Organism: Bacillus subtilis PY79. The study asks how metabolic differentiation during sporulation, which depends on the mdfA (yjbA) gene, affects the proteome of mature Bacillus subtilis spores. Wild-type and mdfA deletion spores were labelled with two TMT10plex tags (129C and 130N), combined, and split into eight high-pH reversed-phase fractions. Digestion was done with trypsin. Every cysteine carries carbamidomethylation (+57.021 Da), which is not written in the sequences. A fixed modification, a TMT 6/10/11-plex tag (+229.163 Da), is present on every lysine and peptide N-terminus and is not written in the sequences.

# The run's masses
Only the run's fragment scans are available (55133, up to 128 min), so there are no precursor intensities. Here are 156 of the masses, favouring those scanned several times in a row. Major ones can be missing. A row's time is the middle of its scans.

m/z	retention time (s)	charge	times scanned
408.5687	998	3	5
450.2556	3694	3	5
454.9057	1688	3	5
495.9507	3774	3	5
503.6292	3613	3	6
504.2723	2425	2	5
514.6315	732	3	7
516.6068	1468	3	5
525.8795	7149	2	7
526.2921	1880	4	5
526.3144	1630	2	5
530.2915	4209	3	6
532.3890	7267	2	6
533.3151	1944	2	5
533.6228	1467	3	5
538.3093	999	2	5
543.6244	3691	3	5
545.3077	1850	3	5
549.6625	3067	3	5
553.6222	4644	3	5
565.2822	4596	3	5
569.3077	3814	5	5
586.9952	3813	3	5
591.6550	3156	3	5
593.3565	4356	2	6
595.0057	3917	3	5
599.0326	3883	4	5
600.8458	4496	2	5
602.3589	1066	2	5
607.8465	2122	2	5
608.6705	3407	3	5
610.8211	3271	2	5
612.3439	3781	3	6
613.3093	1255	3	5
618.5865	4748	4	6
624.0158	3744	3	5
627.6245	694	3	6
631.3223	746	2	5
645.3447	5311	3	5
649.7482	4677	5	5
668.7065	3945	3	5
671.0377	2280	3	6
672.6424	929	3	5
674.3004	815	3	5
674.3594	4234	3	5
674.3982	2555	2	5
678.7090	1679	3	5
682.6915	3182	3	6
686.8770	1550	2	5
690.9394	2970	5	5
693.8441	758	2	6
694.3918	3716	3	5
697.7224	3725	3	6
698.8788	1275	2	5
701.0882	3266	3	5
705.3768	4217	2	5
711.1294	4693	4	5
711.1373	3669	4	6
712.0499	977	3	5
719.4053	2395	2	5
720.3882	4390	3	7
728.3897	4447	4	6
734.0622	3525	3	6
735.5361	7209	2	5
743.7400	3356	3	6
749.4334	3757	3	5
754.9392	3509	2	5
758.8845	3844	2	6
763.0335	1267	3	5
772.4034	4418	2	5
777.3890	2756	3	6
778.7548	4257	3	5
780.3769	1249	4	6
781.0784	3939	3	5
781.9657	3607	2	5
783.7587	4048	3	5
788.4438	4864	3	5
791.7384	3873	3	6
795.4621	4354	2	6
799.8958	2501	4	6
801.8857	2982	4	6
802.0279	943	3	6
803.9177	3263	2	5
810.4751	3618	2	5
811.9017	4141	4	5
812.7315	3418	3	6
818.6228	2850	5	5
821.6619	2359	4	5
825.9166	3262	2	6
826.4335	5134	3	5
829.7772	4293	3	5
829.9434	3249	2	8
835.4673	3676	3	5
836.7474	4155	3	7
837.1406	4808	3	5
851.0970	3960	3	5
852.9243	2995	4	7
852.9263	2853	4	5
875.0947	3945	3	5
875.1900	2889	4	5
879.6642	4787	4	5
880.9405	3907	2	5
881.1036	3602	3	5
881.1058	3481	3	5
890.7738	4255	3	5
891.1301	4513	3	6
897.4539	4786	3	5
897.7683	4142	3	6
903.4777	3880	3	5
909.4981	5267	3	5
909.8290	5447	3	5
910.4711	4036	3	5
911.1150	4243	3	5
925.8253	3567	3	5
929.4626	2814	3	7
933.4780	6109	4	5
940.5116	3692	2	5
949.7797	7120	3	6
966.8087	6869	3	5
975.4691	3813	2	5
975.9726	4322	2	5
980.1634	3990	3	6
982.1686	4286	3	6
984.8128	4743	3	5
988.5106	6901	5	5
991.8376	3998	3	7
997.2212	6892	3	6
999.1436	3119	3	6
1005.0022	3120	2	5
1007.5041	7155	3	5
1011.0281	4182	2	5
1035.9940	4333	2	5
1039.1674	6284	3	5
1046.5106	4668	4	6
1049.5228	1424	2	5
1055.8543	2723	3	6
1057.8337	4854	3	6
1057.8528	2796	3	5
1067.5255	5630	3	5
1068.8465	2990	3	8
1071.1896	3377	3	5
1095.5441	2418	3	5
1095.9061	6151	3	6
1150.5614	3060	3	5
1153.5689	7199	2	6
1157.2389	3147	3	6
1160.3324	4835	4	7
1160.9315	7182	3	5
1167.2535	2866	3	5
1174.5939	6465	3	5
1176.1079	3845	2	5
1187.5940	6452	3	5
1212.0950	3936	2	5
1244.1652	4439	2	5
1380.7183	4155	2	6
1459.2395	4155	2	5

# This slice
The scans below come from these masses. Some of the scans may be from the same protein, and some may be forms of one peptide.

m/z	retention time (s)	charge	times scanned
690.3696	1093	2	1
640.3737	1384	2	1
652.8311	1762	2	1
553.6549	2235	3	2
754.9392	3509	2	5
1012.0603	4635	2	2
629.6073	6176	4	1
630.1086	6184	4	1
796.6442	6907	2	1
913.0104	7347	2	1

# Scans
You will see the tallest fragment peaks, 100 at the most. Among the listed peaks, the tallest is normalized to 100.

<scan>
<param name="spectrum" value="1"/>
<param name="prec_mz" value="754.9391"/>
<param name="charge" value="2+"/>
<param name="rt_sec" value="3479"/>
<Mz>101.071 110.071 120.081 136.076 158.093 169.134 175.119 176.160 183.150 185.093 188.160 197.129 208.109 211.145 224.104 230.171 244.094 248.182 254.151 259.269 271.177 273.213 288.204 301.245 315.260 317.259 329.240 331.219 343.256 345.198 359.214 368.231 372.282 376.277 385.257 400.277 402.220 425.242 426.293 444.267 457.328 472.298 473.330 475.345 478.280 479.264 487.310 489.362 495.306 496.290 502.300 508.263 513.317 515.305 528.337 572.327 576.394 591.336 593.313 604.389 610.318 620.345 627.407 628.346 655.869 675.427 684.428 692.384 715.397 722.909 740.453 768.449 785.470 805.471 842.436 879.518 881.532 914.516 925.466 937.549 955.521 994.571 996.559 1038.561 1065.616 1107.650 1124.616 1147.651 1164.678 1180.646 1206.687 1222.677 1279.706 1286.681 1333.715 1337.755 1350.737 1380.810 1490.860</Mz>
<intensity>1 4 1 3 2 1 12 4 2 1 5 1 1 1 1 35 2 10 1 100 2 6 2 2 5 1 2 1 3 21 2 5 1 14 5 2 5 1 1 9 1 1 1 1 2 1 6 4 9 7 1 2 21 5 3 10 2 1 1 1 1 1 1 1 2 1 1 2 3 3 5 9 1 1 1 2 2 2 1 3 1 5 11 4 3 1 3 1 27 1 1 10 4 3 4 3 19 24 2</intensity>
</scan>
Assigned peaks: {"101.071": "immonium Q", "158.093": "y1-NH3+", "175.119": "y1+", "230.171": "tag ion", "254.151": "internal-GPV", "271.177": "y2-NH3+", "288.204": "y2+", "345.198": "b1+", "368.231": "y3-NH3+", "385.257": "y3+", "402.220": "b2+", "425.242": "internal-PVID", "487.310": "a3+", "495.306": "y4-H2O+", "496.290": "y4-NH3+", "513.317": "y4+", "515.305": "b3+", "572.327": "b4+", "628.346": "y5+", "740.453": "a6+", "768.449": "b6+", "881.532": "b7+", "937.549": "y8+", "994.571": "y9+", "996.559": "b8+", "1107.650": "y10+", "1124.616": "b9+", "1147.651": "y11-NH3+", "1164.678": "y11+"}
Peptide call: N(+0.98)GIGPVIDQPIR 0.99

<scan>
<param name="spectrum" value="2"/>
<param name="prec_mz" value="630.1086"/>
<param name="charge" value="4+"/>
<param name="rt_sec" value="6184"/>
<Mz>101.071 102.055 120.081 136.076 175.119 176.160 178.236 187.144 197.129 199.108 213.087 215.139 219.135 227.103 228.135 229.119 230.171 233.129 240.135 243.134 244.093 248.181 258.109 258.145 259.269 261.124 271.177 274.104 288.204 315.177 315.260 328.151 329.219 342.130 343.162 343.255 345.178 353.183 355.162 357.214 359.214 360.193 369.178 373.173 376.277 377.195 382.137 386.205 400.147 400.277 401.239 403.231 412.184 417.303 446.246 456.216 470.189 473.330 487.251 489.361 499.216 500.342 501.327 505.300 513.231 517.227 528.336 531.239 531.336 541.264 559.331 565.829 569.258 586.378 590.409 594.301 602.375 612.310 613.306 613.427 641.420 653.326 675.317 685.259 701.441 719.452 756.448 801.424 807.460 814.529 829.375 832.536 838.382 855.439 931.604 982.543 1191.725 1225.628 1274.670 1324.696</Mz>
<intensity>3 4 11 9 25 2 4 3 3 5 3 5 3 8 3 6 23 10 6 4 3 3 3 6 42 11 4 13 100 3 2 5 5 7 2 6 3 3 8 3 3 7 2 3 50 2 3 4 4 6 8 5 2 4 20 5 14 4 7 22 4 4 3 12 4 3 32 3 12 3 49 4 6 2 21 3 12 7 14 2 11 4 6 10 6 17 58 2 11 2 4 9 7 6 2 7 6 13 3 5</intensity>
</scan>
Assigned peaks: {"101.071": "immonium Q", "102.055": "immonium E", "136.076": "immonium Y", "230.171": "tag ion", "315.260": "a1+", "342.130": "internal-DPE", "343.162": "internal-QDV", "343.255": "b1+", "355.162": "internal-PEQ", "360.193": "internal-VPY", "376.277": "y1+", "400.277": "b2+", "470.189": "internal-DPEQ", "489.361": "y2+", "500.342": "a3+", "528.336": "b3+", "569.258": "internal-PEQDV", "590.409": "y3+", "613.427": "a4+", "641.420": "b4+", "701.441": "y4-H2O+", "719.452": "y4+", "756.448": "b5+", "814.529": "y5-H2O+", "832.536": "y5+", "931.604": "y6+", "982.543": "b7+", "1191.725": "y8+", "1225.628": "b9+", "1324.696": "b10+"}
Peptide call: LGQIDPEQDVPYVLETIK as its M+2 isotope 0.99

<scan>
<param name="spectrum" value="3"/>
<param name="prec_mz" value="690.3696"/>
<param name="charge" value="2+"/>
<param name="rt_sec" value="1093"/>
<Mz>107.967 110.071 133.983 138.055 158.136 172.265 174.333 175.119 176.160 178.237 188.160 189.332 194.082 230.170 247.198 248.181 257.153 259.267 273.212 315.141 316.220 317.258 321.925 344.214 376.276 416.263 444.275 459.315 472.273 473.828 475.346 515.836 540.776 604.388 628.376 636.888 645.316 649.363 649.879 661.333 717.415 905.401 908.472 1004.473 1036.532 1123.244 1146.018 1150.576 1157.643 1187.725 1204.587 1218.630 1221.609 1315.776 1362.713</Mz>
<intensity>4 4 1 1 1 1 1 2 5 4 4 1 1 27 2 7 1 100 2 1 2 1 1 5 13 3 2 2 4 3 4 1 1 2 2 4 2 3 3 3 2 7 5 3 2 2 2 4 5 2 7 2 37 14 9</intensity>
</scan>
Assigned peaks: {"230.170": "tag ion", "316.220": "a1+", "344.214": "b1+", "376.276": "y1+", "444.275": "a2+", "472.273": "b2+", "475.346": "y2+", "604.388": "y3+", "905.401": "b6+", "908.472": "y6+", "1004.473": "b7+", "1036.532": "y7+"}
Peptide call: NQGCSEVK 0.90

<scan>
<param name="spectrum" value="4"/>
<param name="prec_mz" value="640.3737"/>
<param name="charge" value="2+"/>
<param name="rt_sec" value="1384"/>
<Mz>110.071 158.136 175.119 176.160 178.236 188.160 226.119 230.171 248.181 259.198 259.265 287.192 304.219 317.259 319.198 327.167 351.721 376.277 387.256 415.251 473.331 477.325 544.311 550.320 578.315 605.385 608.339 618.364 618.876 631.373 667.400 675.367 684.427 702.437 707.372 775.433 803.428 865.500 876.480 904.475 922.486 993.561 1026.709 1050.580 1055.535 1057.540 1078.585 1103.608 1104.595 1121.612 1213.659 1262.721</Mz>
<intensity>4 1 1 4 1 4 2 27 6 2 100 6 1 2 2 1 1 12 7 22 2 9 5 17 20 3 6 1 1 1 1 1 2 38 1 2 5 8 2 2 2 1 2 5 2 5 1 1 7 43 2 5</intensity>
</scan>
Assigned peaks: {"230.171": "tag ion", "259.198": "a1+", "287.192": "b1+", "327.167": "internal-PQT", "351.721": "y4++", "376.277": "y1+", "387.256": "a2+", "415.251": "b2+", "477.325": "y2+", "550.320": "a3+", "578.315": "b3+", "605.385": "y3+", "631.373": "parent-H2O++", "675.367": "b4+", "684.427": "y4-H2O+", "702.437": "y4+", "775.433": "a5+", "803.428": "b5+", "865.500": "y5+", "876.480": "a6+", "904.475": "b6+", "993.561": "y6+"}
Peptide call: GQYPQTK 0.99

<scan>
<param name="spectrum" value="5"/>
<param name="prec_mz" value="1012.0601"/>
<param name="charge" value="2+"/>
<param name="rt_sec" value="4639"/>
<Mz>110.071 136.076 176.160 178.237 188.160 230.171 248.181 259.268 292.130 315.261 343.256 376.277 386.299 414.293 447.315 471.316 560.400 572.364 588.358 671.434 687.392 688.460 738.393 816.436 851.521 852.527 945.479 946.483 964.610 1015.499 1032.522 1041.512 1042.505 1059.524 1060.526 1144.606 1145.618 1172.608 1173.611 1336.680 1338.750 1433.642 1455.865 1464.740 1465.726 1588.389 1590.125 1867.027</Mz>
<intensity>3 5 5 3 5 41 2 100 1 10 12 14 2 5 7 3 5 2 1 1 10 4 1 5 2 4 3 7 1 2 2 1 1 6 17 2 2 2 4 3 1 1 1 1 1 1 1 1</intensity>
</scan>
Assigned peaks: {"136.076": "immonium Y", "230.171": "tag ion", "315.261": "a1+", "343.256": "b1+", "376.277": "y1+", "386.299": "a2+", "414.293": "b2+", "447.315": "y2+", "471.316": "b3+", "560.400": "y3+", "572.364": "b4+", "671.434": "y4-NH3+", "687.392": "b5+", "688.460": "y4+", "816.436": "b6+", "851.521": "y5+", "945.479": "b7+", "964.610": "y6+", "1041.512": "b8-H2O+", "1059.524": "b8+", "1144.606": "a9+", "1172.608": "b9+"}
Peptide call: LAGTDEENIYQLAK 0.99

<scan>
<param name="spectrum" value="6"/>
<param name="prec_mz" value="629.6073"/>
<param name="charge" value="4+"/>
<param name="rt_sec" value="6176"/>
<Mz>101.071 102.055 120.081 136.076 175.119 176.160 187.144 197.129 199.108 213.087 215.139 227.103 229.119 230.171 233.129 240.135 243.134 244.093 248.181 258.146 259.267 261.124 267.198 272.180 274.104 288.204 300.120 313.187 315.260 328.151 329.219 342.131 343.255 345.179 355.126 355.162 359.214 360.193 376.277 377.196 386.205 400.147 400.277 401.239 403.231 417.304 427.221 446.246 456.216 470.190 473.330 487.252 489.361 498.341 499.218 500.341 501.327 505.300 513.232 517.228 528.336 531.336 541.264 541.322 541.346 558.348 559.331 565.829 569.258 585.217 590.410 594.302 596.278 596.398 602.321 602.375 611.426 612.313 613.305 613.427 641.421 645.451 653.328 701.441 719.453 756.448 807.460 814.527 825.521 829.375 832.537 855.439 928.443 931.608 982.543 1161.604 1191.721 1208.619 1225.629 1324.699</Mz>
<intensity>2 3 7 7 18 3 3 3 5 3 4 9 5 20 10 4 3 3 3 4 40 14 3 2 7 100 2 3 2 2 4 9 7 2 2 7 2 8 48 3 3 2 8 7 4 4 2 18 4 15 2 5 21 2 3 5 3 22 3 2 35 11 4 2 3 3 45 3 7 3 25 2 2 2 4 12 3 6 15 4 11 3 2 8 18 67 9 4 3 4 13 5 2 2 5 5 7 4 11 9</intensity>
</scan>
Assigned peaks: {"101.071": "immonium Q", "102.055": "immonium E", "136.076": "immonium Y", "230.171": "tag ion", "315.260": "a1+", "342.131": "internal-DPE", "343.255": "b1+", "355.162": "internal-PEQ", "360.193": "internal-VPY", "376.277": "y1+", "400.277": "b2+", "470.190": "internal-DPEQ", "489.361": "y2+", "500.341": "a3+", "528.336": "b3+", "569.258": "internal-PEQDV", "590.410": "y3+", "602.321": "internal-PYVLE", "613.427": "a4+", "641.421": "b4+", "701.441": "y4-H2O+", "719.453": "y4+", "756.448": "b5+", "814.527": "y5-H2O+", "832.537": "y5+", "931.608": "y6+", "982.543": "b7+", "1191.721": "y8+", "1225.629": "b9+", "1324.699": "b10+"}
Peptide call: LGQIDPEQDVPYVLETIK 0.99

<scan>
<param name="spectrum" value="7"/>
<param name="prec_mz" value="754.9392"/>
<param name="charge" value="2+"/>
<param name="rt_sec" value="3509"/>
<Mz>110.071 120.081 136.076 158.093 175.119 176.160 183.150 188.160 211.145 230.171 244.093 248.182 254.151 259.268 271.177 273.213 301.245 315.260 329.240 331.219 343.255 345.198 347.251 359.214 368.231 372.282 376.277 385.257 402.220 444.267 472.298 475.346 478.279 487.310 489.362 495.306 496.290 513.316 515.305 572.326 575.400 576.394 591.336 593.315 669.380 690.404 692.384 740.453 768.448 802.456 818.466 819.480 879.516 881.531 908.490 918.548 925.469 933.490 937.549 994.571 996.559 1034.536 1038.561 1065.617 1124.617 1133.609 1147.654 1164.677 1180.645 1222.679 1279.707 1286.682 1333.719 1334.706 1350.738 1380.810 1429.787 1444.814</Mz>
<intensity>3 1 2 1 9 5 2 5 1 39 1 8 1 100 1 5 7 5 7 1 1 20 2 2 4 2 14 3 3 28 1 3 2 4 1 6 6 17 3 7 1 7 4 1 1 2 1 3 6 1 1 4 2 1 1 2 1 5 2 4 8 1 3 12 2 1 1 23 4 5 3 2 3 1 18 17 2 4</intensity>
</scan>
Same precursor as scan 1. Shared peaks include scan 1's b8+, b9+, y1+, y3+, y4+, y8+, y9+ and y11+.
Assigned peaks: {"158.093": "y1-NH3+", "175.119": "y1+", "230.171": "tag ion", "254.151": "internal-GPV", "271.177": "y2-NH3+", "345.198": "b1+", "368.231": "y3-NH3+", "385.257": "y3+", "402.220": "b2+", "487.310": "a3+", "495.306": "y4-H2O+", "496.290": "y4-NH3+", "513.316": "y4+", "515.305": "b3+", "572.326": "b4+", "669.380": "b5+", "740.453": "a6+", "768.448": "b6+", "881.531": "b7+", "937.549": "y8+", "994.571": "y9+", "996.559": "b8+", "1124.617": "b9+", "1147.654": "y11-NH3+", "1164.677": "y11+"}
Peptide call: N(+0.98)GIGPVIDQPIR 0.99

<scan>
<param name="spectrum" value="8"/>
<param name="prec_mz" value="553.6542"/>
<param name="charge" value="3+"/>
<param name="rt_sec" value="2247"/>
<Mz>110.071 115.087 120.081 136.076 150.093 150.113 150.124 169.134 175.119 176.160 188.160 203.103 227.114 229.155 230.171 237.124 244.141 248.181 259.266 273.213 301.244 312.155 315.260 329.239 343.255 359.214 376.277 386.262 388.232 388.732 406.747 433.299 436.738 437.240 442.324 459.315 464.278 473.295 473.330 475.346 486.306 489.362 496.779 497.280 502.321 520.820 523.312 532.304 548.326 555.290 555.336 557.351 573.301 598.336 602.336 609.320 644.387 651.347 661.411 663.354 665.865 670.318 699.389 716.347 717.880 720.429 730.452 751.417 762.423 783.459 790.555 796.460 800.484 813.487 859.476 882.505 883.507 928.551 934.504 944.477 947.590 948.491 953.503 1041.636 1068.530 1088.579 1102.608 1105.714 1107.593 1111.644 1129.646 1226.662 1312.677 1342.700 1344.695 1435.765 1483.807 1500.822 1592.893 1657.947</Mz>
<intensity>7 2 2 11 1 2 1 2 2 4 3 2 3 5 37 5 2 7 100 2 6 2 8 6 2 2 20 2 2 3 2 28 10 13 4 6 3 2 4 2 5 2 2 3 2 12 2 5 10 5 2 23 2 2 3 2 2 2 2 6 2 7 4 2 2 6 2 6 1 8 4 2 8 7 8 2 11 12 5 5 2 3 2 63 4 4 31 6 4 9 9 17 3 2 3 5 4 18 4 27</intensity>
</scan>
Assigned peaks: {"230.171": "tag ion", "301.244": "a1+", "312.155": "internal-PVD", "329.239": "b1+", "376.277": "y1+", "433.299": "y2+", "442.324": "b2+", "548.326": "y3+", "557.351": "b3+", "609.320": "y9++", "644.387": "b4+", "663.354": "y4+", "665.865": "y10++", "762.423": "y5+", "783.459": "b5-NH3+", "800.484": "b5+", "859.476": "y6+", "1102.608": "y8+", "1111.644": "b8+", "1226.662": "b9+"}
Peptide call: VLDSRPVDDGK 0.99

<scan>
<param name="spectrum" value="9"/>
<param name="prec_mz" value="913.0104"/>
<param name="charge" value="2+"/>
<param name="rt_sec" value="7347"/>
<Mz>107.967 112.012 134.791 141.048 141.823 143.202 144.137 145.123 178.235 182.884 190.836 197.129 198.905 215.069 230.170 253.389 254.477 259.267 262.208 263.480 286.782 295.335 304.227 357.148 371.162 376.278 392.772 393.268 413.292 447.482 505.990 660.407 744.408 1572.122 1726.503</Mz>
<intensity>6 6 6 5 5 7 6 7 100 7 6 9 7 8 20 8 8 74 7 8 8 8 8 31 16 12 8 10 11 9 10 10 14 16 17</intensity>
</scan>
Assigned peaks: none made
Peptide call: unidentified

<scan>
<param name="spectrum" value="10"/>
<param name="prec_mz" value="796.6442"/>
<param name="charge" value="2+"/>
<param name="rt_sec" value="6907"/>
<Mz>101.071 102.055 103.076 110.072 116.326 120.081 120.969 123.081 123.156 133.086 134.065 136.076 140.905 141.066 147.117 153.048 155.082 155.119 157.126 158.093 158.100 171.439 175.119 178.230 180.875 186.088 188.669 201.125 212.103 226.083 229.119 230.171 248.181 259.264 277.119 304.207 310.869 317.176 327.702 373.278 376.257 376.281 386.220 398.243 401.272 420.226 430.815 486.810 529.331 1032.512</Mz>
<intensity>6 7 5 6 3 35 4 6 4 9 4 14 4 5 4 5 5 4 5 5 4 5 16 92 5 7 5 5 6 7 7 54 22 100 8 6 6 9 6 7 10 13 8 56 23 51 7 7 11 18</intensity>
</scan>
Assigned peaks: none made
Peptide call: unidentified

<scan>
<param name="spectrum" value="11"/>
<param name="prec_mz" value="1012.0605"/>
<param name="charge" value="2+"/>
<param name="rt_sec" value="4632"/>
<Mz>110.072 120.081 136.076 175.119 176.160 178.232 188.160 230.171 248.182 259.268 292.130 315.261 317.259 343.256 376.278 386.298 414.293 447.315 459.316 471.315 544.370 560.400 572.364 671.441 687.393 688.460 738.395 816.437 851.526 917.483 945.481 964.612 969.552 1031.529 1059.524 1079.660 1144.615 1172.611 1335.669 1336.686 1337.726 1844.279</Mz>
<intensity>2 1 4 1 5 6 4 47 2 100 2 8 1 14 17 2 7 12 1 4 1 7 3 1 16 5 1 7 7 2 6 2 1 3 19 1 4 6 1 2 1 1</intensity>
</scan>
Same precursor as scan 5 and at about the same time. Recurring here: scan 5's b8+, b9+, y1+, y2+, y3+, y4+, y5+ and y6+.
Assigned peaks: {"136.076": "immonium Y", "230.171": "tag ion", "292.130": "internal-YQ", "315.261": "a1+", "343.256": "b1+", "376.278": "y1+", "386.298": "a2+", "414.293": "b2+", "447.315": "y2+", "471.315": "b3+", "544.370": "a4+", "560.400": "y3+", "572.364": "b4+", "671.441": "y4-NH3+", "687.393": "b5+", "688.460": "y4+", "816.437": "b6+", "851.526": "y5+", "917.483": "a7+", "945.481": "b7+", "964.612": "y6+", "1031.529": "a8+", "1059.524": "b8+", "1144.615": "a9+", "1172.611": "b9+", "1335.669": "b10+"}
Peptide call: LAGTDEENIYQLAK 0.99

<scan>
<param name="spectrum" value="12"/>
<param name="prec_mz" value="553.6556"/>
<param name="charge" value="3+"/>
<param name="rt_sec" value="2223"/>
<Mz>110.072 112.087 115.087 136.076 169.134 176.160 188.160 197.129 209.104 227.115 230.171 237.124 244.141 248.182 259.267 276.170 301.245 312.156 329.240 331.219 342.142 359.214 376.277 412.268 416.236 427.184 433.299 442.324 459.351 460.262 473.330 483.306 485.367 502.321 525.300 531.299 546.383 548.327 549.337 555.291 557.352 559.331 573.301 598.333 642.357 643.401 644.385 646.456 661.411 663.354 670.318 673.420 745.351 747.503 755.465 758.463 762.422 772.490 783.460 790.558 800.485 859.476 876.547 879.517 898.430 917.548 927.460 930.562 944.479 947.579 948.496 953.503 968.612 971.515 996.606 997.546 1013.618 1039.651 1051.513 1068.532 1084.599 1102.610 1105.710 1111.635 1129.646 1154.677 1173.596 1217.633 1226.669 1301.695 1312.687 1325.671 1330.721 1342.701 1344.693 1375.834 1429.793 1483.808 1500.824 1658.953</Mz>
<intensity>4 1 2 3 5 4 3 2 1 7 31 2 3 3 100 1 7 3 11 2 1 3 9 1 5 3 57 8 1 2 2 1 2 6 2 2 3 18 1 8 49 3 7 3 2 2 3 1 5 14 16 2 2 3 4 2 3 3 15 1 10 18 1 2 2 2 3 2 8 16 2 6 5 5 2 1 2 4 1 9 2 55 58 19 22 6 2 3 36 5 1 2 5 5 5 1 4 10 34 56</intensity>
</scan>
The same precursor as scan 8 and at about the same time. The peaks in common include that scan's b9+, y1+, y2+, y3+, y4+, y5+, y6+ and y8+.
Assigned peaks: {"112.087": "immonium R-NH3", "230.171": "tag ion", "301.245": "a1+", "312.156": "internal-PVD", "329.240": "b1+", "376.277": "y1+", "427.184": "internal-PVDD", "433.299": "y2+", "442.324": "b2+", "531.299": "y3-NH3+", "548.327": "y3+", "557.352": "b3+", "644.385": "b4+", "663.354": "y4+", "762.422": "y5+", "772.490": "a5+", "783.460": "b5-NH3+", "800.485": "b5+", "859.476": "y6+", "968.612": "a7+", "996.606": "b7+", "1084.599": "y8-H2O+", "1102.610": "y8+", "1111.635": "b8+", "1217.633": "y9+", "1226.669": "b9+", "1330.721": "y10+", "1658.953": "parent+"}
Peptide call: VLDSRPVDDGK 0.99

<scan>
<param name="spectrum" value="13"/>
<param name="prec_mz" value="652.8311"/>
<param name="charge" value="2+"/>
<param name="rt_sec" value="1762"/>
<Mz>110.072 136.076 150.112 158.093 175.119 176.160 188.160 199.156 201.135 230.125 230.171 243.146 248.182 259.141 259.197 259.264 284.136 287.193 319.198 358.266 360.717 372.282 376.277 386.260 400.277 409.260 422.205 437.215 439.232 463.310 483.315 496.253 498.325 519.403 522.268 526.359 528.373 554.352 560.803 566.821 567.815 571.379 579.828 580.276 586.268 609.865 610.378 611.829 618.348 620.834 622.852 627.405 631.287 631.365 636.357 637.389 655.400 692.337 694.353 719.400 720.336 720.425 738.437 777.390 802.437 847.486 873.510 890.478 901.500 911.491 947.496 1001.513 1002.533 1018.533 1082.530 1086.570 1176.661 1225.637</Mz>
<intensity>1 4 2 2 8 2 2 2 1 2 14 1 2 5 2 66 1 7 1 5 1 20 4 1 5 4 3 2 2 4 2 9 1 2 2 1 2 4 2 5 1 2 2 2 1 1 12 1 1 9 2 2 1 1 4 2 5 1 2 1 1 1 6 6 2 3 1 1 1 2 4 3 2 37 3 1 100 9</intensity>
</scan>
Assigned peaks: {"136.076": "immonium Y", "158.093": "y1-NH3+", "175.119": "y1+", "230.171": "tag ion", "259.141": "y2-NH3+", "259.197": "a1+", "287.193": "b1+", "372.282": "a2+", "400.277": "b2+", "422.205": "y3-NH3+", "439.232": "y3+", "483.315": "b3-CH4SO+", "522.268": "y4-CH4SO+", "554.352": "b4-CH4SO+", "586.268": "y4+", "618.348": "b4+", "620.834": "parent-CH4SO++", "655.400": "b5-CH4SO+", "694.353": "y6-CH4SO+", "719.400": "b5+", "802.437": "b6-CH4SO+"}
Peptide call: GIM(+15.99)ATM(+15.99)YTR 0.90

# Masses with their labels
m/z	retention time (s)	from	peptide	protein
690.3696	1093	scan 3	NQGCSEVK	nrdR
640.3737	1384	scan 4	GQYPQTK	argC
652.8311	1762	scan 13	GIM(+15.99)ATM(+15.99)YTR	argC
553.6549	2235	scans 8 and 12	VLDSRPVDDGK	nrdR
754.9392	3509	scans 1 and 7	N(+0.98)GIGPVIDQPIR	hemE
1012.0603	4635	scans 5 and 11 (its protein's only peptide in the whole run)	LAGTDEENIYQLAK	mnaA (rests on one peptide)
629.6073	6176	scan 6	LGQIDPEQDVPYVLETIK	hemE
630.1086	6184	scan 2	LGQIDPEQDVPYVLETIK as its M+2 isotope	hemE
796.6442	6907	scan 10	no label	-
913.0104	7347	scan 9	no label	-

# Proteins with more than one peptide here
- Scans 1, 2, 6 and 7: 2 peptides of Uroporphyrinogen decarboxylase (hemE, P32395). These scans cover residues 94-105 and 113-130 of its 353 residues.
- Scans 3, 8 and 12: 2 peptides of Transcriptional repressor NrdR (nrdR, Q45549). These scans cover residues 13-23 and 97-104 of its 152 residues.
- Scans 4 and 13: 2 peptides of N-acetyl-gamma-glutamyl-phosphate reductase (argC, P23715). These scans cover residues 240-248 and 278-284 of its 345 residues.